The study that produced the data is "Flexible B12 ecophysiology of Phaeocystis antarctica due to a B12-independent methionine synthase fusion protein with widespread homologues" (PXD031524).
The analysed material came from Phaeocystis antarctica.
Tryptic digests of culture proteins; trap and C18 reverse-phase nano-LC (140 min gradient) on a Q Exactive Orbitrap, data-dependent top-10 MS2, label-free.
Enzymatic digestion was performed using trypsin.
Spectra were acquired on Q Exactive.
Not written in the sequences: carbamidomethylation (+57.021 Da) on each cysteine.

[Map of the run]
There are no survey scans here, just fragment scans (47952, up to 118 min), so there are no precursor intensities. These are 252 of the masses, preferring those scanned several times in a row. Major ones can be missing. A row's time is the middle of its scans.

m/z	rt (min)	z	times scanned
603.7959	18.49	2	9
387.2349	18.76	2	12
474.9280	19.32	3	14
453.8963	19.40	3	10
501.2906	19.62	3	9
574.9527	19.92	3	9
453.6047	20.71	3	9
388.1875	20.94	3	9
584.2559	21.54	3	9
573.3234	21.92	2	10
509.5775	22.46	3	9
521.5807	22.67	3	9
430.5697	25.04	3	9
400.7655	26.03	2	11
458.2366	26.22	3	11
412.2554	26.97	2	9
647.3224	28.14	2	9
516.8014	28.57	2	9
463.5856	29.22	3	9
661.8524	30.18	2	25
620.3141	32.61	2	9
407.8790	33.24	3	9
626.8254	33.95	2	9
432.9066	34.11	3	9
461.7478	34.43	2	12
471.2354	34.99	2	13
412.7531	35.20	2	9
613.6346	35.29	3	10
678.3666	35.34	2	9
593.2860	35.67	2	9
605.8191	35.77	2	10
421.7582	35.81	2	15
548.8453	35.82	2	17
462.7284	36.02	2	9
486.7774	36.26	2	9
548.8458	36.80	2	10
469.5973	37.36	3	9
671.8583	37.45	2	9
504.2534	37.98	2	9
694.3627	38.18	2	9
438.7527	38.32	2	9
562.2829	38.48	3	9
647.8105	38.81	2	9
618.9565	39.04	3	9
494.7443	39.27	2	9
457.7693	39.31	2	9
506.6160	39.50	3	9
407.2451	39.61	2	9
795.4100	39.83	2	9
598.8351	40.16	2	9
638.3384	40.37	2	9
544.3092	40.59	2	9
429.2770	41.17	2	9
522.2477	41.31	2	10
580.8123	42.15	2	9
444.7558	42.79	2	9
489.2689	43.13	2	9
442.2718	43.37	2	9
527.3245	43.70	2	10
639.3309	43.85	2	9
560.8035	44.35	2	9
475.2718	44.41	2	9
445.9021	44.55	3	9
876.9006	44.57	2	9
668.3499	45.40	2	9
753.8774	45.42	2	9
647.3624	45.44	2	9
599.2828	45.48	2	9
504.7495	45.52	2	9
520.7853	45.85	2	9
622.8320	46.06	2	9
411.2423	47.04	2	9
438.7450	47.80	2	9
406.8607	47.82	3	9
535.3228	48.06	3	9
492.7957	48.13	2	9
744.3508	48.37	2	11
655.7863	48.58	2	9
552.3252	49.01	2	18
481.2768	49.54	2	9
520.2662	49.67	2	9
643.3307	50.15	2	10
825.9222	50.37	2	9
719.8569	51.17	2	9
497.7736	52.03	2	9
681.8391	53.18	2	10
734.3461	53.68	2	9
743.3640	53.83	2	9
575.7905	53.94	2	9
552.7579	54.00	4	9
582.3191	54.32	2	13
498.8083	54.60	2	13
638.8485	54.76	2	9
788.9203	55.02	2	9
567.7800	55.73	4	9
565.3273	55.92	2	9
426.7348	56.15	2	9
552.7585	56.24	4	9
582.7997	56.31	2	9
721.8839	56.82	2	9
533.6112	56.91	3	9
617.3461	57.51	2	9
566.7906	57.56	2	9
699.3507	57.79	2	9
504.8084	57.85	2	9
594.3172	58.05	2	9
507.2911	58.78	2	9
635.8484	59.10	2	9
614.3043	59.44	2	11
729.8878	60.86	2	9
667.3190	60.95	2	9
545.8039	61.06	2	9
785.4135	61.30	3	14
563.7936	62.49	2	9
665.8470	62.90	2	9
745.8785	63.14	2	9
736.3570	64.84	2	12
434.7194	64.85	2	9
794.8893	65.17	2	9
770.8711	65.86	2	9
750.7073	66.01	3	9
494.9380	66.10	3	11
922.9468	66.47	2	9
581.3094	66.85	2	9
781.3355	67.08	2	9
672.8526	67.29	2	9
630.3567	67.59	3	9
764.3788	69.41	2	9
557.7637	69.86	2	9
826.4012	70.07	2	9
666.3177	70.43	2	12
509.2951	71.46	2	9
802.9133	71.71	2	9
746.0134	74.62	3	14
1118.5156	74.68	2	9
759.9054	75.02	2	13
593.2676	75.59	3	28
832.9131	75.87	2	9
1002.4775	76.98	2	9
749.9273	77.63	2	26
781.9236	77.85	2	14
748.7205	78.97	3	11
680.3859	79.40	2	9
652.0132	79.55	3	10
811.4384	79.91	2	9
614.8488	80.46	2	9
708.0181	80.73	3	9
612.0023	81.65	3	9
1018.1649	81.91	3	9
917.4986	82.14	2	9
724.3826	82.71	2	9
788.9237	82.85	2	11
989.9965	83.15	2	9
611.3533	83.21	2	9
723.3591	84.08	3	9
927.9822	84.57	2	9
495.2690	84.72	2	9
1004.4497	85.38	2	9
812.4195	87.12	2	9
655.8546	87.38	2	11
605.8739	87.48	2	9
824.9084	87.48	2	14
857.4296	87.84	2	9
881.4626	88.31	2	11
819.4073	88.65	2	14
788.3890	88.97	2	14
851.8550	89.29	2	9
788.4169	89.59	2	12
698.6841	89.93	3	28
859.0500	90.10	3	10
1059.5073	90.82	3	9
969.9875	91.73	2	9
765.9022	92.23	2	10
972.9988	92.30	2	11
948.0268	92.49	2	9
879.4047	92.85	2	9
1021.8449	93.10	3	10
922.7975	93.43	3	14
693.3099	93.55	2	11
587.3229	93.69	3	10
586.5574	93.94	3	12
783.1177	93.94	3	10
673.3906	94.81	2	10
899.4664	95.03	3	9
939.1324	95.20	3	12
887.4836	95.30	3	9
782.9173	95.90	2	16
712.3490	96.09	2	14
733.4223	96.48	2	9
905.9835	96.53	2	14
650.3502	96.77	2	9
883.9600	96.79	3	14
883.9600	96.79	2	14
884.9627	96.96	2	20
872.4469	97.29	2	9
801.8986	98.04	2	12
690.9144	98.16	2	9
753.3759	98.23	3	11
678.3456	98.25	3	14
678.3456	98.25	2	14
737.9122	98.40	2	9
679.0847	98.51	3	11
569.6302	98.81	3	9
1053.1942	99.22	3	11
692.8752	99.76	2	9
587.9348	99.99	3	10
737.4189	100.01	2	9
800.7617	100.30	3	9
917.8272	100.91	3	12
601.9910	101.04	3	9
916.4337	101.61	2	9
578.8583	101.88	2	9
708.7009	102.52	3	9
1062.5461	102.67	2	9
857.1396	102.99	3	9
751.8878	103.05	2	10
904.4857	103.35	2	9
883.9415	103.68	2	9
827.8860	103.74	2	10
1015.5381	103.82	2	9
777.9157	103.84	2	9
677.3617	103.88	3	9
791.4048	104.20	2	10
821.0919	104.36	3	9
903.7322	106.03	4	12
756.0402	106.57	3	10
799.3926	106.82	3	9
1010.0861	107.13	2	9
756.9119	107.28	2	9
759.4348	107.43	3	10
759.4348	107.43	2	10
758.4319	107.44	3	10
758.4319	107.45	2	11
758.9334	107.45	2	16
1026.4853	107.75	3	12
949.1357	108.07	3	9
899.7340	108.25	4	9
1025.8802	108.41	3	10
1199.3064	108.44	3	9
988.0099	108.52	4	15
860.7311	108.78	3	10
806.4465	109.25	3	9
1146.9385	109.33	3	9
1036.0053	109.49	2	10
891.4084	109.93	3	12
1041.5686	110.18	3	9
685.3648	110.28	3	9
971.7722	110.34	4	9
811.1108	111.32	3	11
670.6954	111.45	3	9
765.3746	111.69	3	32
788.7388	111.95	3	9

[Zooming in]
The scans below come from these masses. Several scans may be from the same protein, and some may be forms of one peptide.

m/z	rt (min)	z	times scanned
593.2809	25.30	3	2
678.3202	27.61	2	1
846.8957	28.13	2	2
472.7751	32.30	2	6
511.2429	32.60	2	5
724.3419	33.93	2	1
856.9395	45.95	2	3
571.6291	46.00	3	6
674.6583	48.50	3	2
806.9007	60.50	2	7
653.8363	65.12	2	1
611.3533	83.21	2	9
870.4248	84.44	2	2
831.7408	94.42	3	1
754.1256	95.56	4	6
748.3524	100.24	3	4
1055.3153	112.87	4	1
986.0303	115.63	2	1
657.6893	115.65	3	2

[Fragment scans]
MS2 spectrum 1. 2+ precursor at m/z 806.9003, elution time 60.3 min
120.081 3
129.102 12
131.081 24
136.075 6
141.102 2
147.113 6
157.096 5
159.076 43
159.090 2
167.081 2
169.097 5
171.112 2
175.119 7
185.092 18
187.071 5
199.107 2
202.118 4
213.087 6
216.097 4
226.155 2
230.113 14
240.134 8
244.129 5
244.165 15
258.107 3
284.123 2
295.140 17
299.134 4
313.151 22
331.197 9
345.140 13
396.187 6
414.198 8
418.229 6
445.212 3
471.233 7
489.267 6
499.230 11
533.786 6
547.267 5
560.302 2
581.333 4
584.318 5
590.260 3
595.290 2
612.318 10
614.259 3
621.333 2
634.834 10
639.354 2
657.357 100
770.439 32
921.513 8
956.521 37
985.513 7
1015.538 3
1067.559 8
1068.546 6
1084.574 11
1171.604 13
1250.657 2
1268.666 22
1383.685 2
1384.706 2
Candidates:
#1 SAADPSQWLPAASSPK, 0.99
Protein: Translocon-associated protein subunit alpha (PANT1444_LOCUS7223, A0A7S0EDI2)
Peak labels:
129.102	y1-H2O
131.081	a2
141.102	int(PA-CO)
147.113	y1
157.096	int(PS-CO)
159.076	b2
159.090	Imm-W
167.081	int(PS-H2O)
169.097	int(PA)
185.092	int(PS)
187.071	int(AD)
202.118	a3
213.087	int(DP)
216.097	int(SQ)
226.155	y2-H2O
230.113	b3
240.134	int(PAA)
244.165	y2
258.107	int(AAD)
284.123	int(ADP)
295.140	int(PSQ-H2O)
313.151	int(PSQ)
331.197	y3
345.140	b4
414.198	int(PAASS)
418.229	y4
489.267	y5
499.230	int(PSQW)
533.786	y10-H2O^2+
560.302	y6
634.834	y12^2+
657.357	y7
770.439	y8
956.521	y9
1067.559	y10-NH3
1084.574	y10
1171.604	y11
1250.657	y12-H2O
1268.666	y12
1383.685	y13

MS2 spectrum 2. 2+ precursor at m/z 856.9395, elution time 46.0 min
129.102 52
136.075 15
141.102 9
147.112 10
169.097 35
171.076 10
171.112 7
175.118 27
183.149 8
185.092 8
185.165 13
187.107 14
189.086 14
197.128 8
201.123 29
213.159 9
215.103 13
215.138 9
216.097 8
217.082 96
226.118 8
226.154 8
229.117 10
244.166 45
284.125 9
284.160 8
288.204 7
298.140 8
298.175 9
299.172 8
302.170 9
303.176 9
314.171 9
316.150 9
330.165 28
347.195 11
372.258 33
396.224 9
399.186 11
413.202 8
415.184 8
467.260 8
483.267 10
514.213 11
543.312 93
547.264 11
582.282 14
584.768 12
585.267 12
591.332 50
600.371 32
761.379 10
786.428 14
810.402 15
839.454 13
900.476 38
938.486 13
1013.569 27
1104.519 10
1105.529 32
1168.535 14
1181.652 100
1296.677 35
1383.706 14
Candidates:
#1 TDLSDPALNADLDKPK, 0.99
Protein: Translocon-associated protein subunit alpha (PANT1444_LOCUS7223, A0A7S0EDI2)
Peak labels:
129.102	y1-H2O
141.102	int(PA-CO)
147.112	y1
169.097	int(PA)
189.086	a2
201.123	int(LS)
217.082	b2
226.154	y2-H2O
229.117	int(DL)
244.166	y2
284.125	int(DPA)
298.140	int(DLS-H2O)
299.172	int(ALN)
302.170	a3
316.150	int(DLS)
330.165	b3
372.258	y3
396.224	int(PALN)
399.186	b4-H2O
413.202	int(LSDP)
415.184	int(ADLD)
467.260	int(PALNA)
514.213	b5-H2O
591.332	y11^2+
600.371	y5
786.428	y7
900.476	y8
1013.569	y9
1181.652	y11
1296.677	y12
1383.706	y13

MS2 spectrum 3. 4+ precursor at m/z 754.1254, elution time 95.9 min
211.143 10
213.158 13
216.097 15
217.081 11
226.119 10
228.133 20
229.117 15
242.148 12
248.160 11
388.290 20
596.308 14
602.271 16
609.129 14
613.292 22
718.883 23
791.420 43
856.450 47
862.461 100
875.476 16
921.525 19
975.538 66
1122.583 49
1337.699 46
Candidates:
#1 ANDTLKETTNDM[Oxidation]NIVSQFLANSSDLKK, 0.90
Protein: ATP synthase CF1 delta subunit (atpD, G9FIC3)
Peak labels:
213.158	int(IV)
216.097	int(TN)
217.081	int(DT)
228.133	int(NI)
229.117	int(DL)
388.290	y3
602.271	b11^2+
718.883	y13^2+
791.420	y7
862.461	y8
975.538	y9
1337.699	y12

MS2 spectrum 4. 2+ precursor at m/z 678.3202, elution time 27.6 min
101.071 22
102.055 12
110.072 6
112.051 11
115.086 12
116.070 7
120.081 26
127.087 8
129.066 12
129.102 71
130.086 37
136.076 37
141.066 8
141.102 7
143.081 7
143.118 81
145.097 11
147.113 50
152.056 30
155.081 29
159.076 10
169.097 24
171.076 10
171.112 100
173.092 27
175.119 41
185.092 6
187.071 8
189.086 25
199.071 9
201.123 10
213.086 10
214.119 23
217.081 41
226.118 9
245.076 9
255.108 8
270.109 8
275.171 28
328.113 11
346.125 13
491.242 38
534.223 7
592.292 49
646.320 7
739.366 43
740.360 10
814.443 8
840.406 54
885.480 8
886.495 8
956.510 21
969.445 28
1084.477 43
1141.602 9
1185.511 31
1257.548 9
Candidates:
#1 VATDETFTSEGAK, 0.99
Protein: Zeta-carotene desaturase, chloroplastic/chromoplastic (PANT1444_LOCUS20762, A0A7S0I513)
Peak labels:
101.071	int(GA-CO)
102.055	Imm-E
120.081	Imm-F
129.066	int(GA)
129.102	y1-H2O
130.086	y1-NH3
143.118	a2
145.097	int(AT-CO)
147.113	y1
155.081	int(AT-H2O)
159.076	int(EG-CO)
171.076	int(TS-H2O)
171.112	b2
173.092	int(AT)
187.071	int(EG)
189.086	int(TS)
199.071	int(TD-H2O)
201.123	y2-NH3
217.081	int(TD)
245.076	int(DE)
275.171	y3
328.113	int(TDE-H2O)
346.125	int(TDE)
491.242	y5
534.223	y10-NH3^2+
592.292	y6
739.366	y7
840.406	y8
969.445	y9
1084.477	y10

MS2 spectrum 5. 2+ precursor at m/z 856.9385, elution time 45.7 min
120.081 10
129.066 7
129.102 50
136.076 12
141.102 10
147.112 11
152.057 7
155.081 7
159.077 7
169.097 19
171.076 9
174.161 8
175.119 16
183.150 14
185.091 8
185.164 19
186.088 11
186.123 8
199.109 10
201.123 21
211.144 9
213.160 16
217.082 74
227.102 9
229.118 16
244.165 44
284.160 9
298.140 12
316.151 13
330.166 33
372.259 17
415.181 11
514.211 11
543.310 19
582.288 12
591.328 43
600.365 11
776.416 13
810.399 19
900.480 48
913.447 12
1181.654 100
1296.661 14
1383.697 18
Same precursor as scan 2 and at about the same time. Recurring here: scan 2's y2, y3, y5, y8, y11, y11^2+, y12 and y13.
Candidates:
#1 TDLSDPALNADLDKPK, 0.99
Protein: Translocon-associated protein subunit alpha (PANT1444_LOCUS7223, A0A7S0EDI2)
Peak labels:
129.102	y1-H2O
141.102	int(PA-CO)
147.112	y1
169.097	int(PA)
186.088	int(NA)
201.123	int(LS)
217.082	b2
229.118	int(DL)
244.165	y2
298.140	int(DLS-H2O)
316.151	int(DLS)
330.166	b3
372.259	y3
415.181	int(ADLD)
514.211	b5-H2O
582.288	int(PALNAD)
591.328	y11^2+
600.365	y5
900.480	y8
1181.654	y11
1296.661	y12
1383.697	y13

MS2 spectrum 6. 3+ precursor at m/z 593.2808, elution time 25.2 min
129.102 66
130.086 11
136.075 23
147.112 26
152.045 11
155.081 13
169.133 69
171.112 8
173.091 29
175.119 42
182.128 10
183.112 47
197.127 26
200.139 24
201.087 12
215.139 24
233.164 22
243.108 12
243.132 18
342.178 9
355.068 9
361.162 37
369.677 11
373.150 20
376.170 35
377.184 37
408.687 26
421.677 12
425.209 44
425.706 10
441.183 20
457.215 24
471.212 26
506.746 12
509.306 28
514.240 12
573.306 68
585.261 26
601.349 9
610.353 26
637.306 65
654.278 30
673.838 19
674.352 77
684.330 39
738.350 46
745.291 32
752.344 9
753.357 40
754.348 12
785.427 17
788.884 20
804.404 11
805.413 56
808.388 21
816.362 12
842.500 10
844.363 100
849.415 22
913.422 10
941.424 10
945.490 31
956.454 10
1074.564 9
Candidates: no reliable match

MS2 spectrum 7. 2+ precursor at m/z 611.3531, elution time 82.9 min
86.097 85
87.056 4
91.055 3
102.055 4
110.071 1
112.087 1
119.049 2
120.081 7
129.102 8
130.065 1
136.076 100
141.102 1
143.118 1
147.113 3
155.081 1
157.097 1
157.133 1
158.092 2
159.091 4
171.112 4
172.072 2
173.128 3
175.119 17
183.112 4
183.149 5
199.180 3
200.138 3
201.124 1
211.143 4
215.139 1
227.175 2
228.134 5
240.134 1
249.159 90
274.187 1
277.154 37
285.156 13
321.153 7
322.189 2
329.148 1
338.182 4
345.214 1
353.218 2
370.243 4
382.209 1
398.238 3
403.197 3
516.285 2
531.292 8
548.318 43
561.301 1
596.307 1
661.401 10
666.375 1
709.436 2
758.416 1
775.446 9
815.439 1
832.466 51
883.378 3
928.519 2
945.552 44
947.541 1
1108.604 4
Candidates:
#1 LYLGNLPIYR, 0.99
Protein: Photosystem I reaction center subunit XI (psaL, G9FI92)
Peak labels:
86.097	Imm-L/I
87.056	Imm-N
112.087	Imm-R-NH3
136.076	Imm-Y
143.118	int(LG-CO)
158.092	y1-NH3
171.112	int(LG)
172.072	int(GN)
175.119	y1
183.149	int(LP-CO)
200.138	int(NL-CO)
211.143	int(LP)
228.134	int(NL)
249.159	a2
277.154	b2
285.156	int(LGN)
321.153	y2-NH3
338.182	y2
382.209	int(GNLP)
398.238	int(LGNL)
531.292	y4-NH3
548.318	y4
561.301	b5
661.401	y5
758.416	y6-NH3
775.446	y6
815.439	y7-NH3
832.466	y7
928.519	y8-NH3
945.552	y8
1108.604	y9

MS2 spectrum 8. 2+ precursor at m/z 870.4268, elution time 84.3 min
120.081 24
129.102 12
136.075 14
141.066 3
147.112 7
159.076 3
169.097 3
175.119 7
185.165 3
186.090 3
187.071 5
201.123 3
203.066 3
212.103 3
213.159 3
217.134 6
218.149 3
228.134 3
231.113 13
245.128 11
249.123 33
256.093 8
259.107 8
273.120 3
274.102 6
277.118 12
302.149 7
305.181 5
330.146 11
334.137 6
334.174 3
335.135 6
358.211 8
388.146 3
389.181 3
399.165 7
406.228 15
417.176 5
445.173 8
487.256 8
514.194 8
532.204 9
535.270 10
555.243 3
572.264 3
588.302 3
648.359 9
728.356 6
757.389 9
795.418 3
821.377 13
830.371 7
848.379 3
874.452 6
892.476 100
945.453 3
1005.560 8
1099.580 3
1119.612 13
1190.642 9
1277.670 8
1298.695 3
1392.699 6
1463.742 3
Candidates: unknown

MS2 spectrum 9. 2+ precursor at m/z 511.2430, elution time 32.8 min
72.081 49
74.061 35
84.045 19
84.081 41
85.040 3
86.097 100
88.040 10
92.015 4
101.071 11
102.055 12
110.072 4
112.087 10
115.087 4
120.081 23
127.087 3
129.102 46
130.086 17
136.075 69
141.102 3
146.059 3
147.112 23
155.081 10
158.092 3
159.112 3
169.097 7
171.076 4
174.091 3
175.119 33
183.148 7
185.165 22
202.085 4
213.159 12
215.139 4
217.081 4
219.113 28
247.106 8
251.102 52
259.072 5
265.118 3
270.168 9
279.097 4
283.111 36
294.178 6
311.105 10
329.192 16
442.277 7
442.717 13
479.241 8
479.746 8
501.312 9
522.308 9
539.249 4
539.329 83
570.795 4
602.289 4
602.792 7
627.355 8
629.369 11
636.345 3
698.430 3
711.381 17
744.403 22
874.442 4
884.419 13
Candidates:
#1 M[Oxidation]YGDPLGPR, 0.99
Protein: Translocon-associated protein subunit alpha (PANT1444_LOCUS7223, A0A7S0EDI2)
Peak labels:
86.097	Imm-L/I
88.040	Imm-D
112.087	Imm-R-NH3
136.075	Imm-Y
158.092	y1-NH3
175.119	y1
247.106	b2-CH4SO
270.168	y5^2+
283.111	a2
311.105	b2
329.192	y3
442.277	y4
479.241	parent-CH4SO^2+
479.746	parent-CH4SO^2+ M+1
522.308	y5-NH3
539.329	y5
636.345	y6-H2O
711.381	y7
874.442	y8

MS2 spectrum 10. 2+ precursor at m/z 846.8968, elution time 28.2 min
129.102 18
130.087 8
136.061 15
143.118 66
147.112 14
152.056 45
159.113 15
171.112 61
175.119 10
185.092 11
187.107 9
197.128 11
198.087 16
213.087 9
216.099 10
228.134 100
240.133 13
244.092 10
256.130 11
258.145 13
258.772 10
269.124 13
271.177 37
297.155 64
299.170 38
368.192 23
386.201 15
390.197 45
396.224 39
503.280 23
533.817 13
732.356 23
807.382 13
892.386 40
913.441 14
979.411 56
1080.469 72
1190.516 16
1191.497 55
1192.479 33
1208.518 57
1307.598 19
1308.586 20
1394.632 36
Candidates:
#1 AVGASVQTSCNDLNEK, 0.99
Protein: T-complex protein 1 subunit eta (PANT1444_LOCUS7089, A0A7S0EGC6)
Peak labels:
129.102	y1-H2O
130.087	y1-NH3
143.118	a2
147.112	y1
159.113	int(SV-CO)
171.112	b2
187.107	int(SV)
198.087	int(GAS-H2O)
216.099	int(GAS)
228.134	b3
244.092	int(NE)
258.145	y2-H2O
271.177	a4
299.170	b4
368.192	b5-H2O
386.201	b5
390.197	y3
503.280	y4
732.356	y6
892.386	y7
979.411	y8
1080.469	y9
1190.516	b12
1191.497	y10-NH3
1208.518	y10
1307.598	y11
1394.632	y12

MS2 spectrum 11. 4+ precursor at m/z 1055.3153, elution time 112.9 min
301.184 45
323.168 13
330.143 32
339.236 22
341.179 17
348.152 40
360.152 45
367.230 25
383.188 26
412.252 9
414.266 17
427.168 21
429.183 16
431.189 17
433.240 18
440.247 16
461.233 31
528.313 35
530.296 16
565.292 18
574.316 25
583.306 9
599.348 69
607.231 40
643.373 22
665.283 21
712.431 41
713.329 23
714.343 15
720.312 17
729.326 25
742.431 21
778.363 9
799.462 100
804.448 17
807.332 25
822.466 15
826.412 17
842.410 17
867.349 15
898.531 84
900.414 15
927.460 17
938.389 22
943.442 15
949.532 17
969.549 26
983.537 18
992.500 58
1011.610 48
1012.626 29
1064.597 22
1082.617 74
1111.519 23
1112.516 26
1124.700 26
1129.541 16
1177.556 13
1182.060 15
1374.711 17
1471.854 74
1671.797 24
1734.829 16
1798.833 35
Candidates:
#1 TLLPHSDVEPSSM[Oxidation]M[Oxidation]LQPVGESLPIGVPSYLLVSLANLGPK, 0.90
Protein: Translocon-associated protein subunit alpha (PANT1444_LOCUS7223, A0A7S0EDI2)
Peak labels:
301.184	y3
330.143	int(PSY-H2O)
341.179	int(GVPS)
348.152	int(PSY)
367.230	int(PIGV)
383.188	int(PVGE)
412.252	int(LANL)
414.266	y4
528.313	y5
583.306	int(PVGESL)
599.348	y6
665.283	int(PHSDVE)
712.431	y7
799.462	y8
898.531	y9
992.500	b9
1011.610	y10
1124.700	y11
1182.060	b22-H2O^2+
1471.854	y14
1734.829	b16-CH4SO
1798.833	b16

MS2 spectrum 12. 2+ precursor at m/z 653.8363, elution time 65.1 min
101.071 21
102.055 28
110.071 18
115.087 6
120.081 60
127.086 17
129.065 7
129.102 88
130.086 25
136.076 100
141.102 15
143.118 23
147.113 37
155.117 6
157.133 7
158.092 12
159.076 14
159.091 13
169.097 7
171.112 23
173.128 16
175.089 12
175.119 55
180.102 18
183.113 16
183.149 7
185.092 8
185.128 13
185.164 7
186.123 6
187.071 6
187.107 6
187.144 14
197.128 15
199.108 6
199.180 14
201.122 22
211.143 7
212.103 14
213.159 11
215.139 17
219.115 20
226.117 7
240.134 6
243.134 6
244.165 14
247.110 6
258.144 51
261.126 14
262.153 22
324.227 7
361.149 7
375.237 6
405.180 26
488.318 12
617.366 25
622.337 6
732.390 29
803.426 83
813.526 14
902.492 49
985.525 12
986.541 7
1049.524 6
Candidates:
#1 SGLM[Oxidation]VADEIISR, 0.99
Protein: Zeta-carotene desaturase, chloroplastic/chromoplastic (PANT1444_LOCUS20762, A0A7S0I513)
Peak labels:
102.055	Imm-E
158.092	y1-NH3
175.119	y1
240.134	b3-H2O
258.144	b3
262.153	y2
375.237	y3
405.180	b4
488.318	y4
617.366	y5
732.390	y6
803.426	y7
902.492	y8
985.525	y9-CH4SO
1049.524	y9

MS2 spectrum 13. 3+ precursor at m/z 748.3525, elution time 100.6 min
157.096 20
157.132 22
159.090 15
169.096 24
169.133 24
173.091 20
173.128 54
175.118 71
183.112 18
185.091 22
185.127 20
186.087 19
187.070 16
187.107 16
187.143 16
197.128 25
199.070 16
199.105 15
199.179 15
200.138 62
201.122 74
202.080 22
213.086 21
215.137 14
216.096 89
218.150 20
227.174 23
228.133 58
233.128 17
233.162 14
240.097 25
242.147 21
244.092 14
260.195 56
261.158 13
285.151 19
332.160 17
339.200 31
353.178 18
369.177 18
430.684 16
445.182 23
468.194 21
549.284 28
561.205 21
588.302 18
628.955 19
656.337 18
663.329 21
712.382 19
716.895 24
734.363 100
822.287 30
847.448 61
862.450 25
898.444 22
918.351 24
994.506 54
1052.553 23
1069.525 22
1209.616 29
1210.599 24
Candidates:
#1 ETTNDM[Oxidation]NIVSQFLANSSDLK, 0.90
Protein: ATP synthase CF1 delta subunit (atpD, G9FIC3)
Peak labels:
213.086	b2-H2O
260.195	y2
332.160	y6^2+
549.284	y5
561.205	b5
663.329	y6
734.363	y7
822.287	b7
847.448	y8
918.351	b8-NH3
994.506	y9
1209.616	y11

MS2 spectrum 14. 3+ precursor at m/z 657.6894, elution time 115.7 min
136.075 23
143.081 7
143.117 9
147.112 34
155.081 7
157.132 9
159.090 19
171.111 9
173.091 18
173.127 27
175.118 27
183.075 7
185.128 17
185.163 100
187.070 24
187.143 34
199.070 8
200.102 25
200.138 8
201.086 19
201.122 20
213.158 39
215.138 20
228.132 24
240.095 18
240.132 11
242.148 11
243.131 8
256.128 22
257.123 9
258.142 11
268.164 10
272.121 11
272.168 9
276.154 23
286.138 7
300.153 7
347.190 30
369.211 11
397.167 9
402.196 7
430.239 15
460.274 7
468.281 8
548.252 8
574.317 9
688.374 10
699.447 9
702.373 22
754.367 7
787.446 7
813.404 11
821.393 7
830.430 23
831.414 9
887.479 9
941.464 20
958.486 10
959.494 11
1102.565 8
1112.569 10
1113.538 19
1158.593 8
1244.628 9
Candidates:
#1 VISSVQLSAQQQQNLAEK, 0.99
Protein: ATP synthase CF1 delta subunit (atpD, G9FIC3)
Peak labels:
147.112	y1
185.163	a2
213.158	b2
258.142	y2-H2O
276.154	y2
347.190	y3
369.211	b4-H2O
402.196	int(SSVQ)
460.274	y4
468.281	b5-H2O
574.317	y5
702.373	y6
813.404	y7-NH3
830.430	y7
941.464	y8-NH3
958.486	y8
959.494	y8 M+1

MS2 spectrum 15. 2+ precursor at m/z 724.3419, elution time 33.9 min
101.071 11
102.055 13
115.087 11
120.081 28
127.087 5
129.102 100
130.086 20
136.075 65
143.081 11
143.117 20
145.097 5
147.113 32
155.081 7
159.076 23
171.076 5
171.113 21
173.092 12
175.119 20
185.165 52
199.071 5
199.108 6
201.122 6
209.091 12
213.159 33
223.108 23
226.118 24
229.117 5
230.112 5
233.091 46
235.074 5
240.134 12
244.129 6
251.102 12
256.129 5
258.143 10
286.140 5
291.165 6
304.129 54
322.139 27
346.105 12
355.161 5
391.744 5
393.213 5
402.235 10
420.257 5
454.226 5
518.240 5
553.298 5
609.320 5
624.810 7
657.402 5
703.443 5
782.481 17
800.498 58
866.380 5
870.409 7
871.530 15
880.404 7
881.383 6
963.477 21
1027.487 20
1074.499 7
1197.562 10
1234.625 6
Candidates:
#1 DKEGFSTEVYSGK selected as M+1, 0.95
Protein: Translocon-associated protein subunit alpha (PANT1444_LOCUS7223, A0A7S0EDI2)
Peak labels:
102.055	Imm-E
120.081	Imm-F
129.102	y1-H2O
130.086	y1-NH3
136.075	Imm-Y
147.113	y1
226.118	b2-H2O
244.129	b2
291.165	y3
355.161	b3-H2O
454.226	y4
553.298	y5
870.409	y8
1074.499	y10

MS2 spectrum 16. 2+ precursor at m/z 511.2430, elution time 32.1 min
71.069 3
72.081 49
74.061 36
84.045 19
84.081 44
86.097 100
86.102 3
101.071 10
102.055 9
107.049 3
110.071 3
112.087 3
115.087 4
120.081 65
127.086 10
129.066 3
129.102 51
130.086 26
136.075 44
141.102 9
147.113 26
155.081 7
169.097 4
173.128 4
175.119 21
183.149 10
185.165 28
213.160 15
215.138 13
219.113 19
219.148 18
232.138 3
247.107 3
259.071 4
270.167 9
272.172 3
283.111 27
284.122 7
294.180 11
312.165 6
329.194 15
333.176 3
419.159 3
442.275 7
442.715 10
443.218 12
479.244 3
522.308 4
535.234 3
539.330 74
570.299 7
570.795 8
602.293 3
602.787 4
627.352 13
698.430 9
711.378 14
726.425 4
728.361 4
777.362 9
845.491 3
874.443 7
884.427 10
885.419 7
The same precursor as scan 9. The peaks in common include scan 9's y1, y3, y4, y5, y5^2+, y7 and y8.
Candidates:
#1 M[Oxidation]YGDPLGPR, 0.99
Protein: Translocon-associated protein subunit alpha (PANT1444_LOCUS7223, A0A7S0EDI2)
Peak labels:
86.097	Imm-L/I
112.087	Imm-R-NH3
136.075	Imm-Y
175.119	y1
247.107	b2-CH4SO
270.167	y5^2+
272.172	y2
283.111	a2
312.165	y3-NH3
329.194	y3
419.159	b4-CH4SO
442.275	y4
479.244	parent-CH4SO^2+
522.308	y5-NH3
539.330	y5
711.378	y7
874.443	y8

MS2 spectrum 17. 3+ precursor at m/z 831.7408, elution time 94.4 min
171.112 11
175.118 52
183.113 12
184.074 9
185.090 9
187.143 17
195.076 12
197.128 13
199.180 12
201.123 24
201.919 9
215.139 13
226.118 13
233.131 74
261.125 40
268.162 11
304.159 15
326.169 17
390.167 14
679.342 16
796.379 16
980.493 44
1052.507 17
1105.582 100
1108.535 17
Candidates:
#1 M[Oxidation]LEGSPQTYLHDPIVSYLEER, 0.90
Protein: Zeta-carotene desaturase, chloroplastic/chromoplastic (PANT1444_LOCUS20762, A0A7S0I513)
Peak labels:
175.118	y1
185.090	int(SP)
197.128	b2-CH4SO
226.118	int(PQ)
233.131	a2
261.125	b2
304.159	y2
326.169	b3-CH4SO
390.167	b3
679.342	y11^2+
796.379	y6
980.493	y16^2+
1052.507	y18^2+
1105.582	y9
1108.535	y19-NH3^2+

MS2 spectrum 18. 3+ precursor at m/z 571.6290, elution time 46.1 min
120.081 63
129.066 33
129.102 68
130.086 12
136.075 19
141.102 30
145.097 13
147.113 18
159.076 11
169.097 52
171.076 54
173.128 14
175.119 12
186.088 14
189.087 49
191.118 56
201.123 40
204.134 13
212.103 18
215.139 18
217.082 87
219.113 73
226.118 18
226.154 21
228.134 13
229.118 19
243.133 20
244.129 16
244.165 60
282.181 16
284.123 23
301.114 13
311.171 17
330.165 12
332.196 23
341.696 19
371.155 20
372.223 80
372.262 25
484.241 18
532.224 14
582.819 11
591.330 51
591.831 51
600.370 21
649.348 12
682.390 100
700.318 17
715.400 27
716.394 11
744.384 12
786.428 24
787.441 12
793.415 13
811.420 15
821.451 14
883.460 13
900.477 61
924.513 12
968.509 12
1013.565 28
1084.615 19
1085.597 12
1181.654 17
Same neutral mass as scan 2, at another charge and at about the same time. Shared peaks include that scan's y2, y3, y5, y7, y8, y9, y11 and y11^2+.
Candidates:
#1 TDLSDPALNADLDKPK, 0.99
Protein: Translocon-associated protein subunit alpha (PANT1444_LOCUS7223, A0A7S0EDI2)
Peak labels:
129.102	y1-H2O
130.086	y1-NH3
147.113	y1
189.087	a2
217.082	b2
226.154	y2-H2O
244.165	y2
282.181	int(PAL)
284.123	int(DPA)
301.114	int(NAD)
330.165	b3
371.155	int(SDPA)
372.262	y3
532.224	b5
582.819	y11-NH3^2+
591.330	y11^2+
591.831	y11^2+ M+1
600.370	y5
700.318	b7
715.400	y6
786.428	y7
883.460	y8-NH3
900.477	y8
1013.565	y9
1084.615	y10
1181.654	y11

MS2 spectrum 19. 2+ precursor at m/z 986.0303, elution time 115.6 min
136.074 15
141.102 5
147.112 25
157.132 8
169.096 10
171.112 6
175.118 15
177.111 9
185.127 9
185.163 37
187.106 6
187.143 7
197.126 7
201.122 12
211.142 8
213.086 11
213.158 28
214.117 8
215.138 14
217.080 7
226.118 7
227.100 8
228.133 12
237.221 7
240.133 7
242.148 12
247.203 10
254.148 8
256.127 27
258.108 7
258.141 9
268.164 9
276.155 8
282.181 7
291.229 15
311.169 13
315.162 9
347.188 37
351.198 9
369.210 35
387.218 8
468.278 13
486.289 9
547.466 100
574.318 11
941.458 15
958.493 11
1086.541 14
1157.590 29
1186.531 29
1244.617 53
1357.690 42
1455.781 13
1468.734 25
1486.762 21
Same neutral mass as scan 14, in a different charge state and at about the same time. Recurring here: scan 14's b2, y1, y2, y3, y5 and y8.
Candidates:
#1 VISSVQLSAQQQQNLAEK, 0.99
Protein: ATP synthase CF1 delta subunit (atpD, G9FIC3)
Peak labels:
147.112	y1
157.132	int(LA-CO)
169.096	int(SV-H2O)
185.127	int(LA)
185.163	a2
187.106	int(SV)
201.122	int(IS)
213.158	b2
228.133	int(VQ)
242.148	int(QL)
258.141	y2-H2O
276.155	y2
282.181	b3-H2O
315.162	int(SVQ)
347.188	y3
369.210	b4-H2O
387.218	b4
468.278	b5-H2O
486.289	b5
574.318	y5
941.458	y8-NH3
958.493	y8
1086.541	y9
1157.590	y10
1244.617	y11
1357.690	y12
1468.734	y13-NH3

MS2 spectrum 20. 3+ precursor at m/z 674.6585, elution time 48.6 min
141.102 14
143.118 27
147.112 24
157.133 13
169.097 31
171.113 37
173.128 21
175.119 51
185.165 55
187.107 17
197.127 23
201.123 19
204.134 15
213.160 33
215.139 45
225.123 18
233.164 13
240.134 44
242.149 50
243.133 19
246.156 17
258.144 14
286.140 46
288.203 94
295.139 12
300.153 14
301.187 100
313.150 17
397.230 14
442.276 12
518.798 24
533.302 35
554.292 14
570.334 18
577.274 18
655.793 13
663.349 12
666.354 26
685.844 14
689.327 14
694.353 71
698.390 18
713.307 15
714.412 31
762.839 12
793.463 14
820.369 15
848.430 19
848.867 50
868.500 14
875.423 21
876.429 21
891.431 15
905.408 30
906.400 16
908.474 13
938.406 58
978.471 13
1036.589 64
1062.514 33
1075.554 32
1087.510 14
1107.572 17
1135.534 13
Candidates:
#1 GDLFSDPSQGGLSCTAKPGK, 0.90
Protein: Uncharacterized protein (PANT1444_LOCUS2220, A0A7S0E0C0)
Peak labels:
147.112	y1
187.107	y2-NH3
204.134	y2
242.149	y5-NH3^2+
258.144	a3
286.140	b3
295.139	int(PSQ-H2O)
301.187	y3
313.150	int(PSQ)
685.844	y14-NH3^2+
694.353	y14^2+
848.430	y8
1075.554	y11

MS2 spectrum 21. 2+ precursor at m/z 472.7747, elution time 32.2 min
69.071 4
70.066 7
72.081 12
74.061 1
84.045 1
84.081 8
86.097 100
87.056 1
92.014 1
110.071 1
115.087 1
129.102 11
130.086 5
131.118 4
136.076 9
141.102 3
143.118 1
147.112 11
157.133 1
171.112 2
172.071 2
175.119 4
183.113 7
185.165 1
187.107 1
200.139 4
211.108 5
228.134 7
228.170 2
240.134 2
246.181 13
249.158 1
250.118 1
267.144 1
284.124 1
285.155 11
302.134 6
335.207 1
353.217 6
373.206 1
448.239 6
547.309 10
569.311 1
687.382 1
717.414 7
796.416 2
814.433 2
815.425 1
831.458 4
Candidates:
#1 INGIVSDVK, 0.99
Protein: Translocon-associated protein subunit alpha (PANT1444_LOCUS7223, A0A7S0EDI2)
Peak labels:
72.081	Imm-V
84.081	Imm-K-NH3
86.097	Imm-L/I
87.056	Imm-N
129.102	y1-H2O
130.086	y1-NH3
143.118	int(GI-CO)
147.112	y1
171.112	int(GI)
172.071	int(NG)
187.107	int(VS)
200.139	a2
211.108	b2-NH3
228.134	b2
228.170	y2-H2O
246.181	y2
267.144	b3-H2O
284.124	int(VSD-H2O)
285.155	b3
302.134	int(VSD)
448.239	y4
547.309	y5
717.414	y7
814.433	y8-NH3
831.458	y8

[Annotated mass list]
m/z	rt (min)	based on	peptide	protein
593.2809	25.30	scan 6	no label	-
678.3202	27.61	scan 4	VATDETFTSEGAK	Zeta-carotene desaturase, chloroplastic/chromoplastic (A0A7S0I513)
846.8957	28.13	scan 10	AVGASVQTSCNDLNEK	T-complex protein 1 subunit eta (A0A7S0EGC6)
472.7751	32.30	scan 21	INGIVSDVK	Translocon-associated protein subunit alpha (A0A7S0EDI2)
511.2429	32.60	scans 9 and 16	M[Oxidation]YGDPLGPR	Translocon-associated protein subunit alpha (A0A7S0EDI2)
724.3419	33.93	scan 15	DKEGFSTEVYSGK selected as M+1	Translocon-associated protein subunit alpha (A0A7S0EDI2)
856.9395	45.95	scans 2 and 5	TDLSDPALNADLDKPK	Translocon-associated protein subunit alpha (A0A7S0EDI2)
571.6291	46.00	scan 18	TDLSDPALNADLDKPK	Translocon-associated protein subunit alpha (A0A7S0EDI2)
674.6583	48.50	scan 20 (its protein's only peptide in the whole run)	GDLFSDPSQGGLSCTAKPGK	Uncharacterized protein (A0A7S0E0C0) (rests on one peptide)
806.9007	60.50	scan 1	SAADPSQWLPAASSPK	Translocon-associated protein subunit alpha (A0A7S0EDI2)
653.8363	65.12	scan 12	SGLM[Oxidation]VADEIISR	Zeta-carotene desaturase, chloroplastic/chromoplastic (A0A7S0I513)
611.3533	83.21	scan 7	LYLGNLPIYR	psaL
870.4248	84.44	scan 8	no label	-
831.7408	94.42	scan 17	M[Oxidation]LEGSPQTYLHDPIVSYLEER	Zeta-carotene desaturase, chloroplastic/chromoplastic (A0A7S0I513)
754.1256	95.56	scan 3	ANDTLKETTNDM[Oxidation]NIVSQFLANSSDLKK	atpD
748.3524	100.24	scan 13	ETTNDM[Oxidation]NIVSQFLANSSDLK	atpD
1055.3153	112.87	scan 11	TLLPHSDVEPSSM[Oxidation]M[Oxidation]LQPVGESLPIGVPSYLLVSLANLGPK	Translocon-associated protein subunit alpha (A0A7S0EDI2)
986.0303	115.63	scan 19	VISSVQLSAQQQQNLAEK	atpD
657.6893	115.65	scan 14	VISSVQLSAQQQQNLAEK	atpD

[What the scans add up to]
- Scans 1, 2, 5, 9, 11, 15, 16, 18 and 21: 6 peptides of Translocon-associated protein subunit alpha (PANT1444_LOCUS7223, A0A7S0EDI2). These scans cover residues 32-87, 94-102, 114-122, 154-166 and 219-234 of its 244 residues.
- Scans 3, 13, 14 and 19: 3 peptides of ATP synthase CF1 delta subunit (atpD, G9FIC3). These scans cover residues 22-48 and 114-131 of its 183 residues.
- Scans 4, 12 and 17: 3 peptides of Zeta-carotene desaturase, chloroplastic/chromoplastic (PANT1444_LOCUS20762, A0A7S0I513). These scans cover residues 48-60, 302-322 and 558-569 of its 588 residues.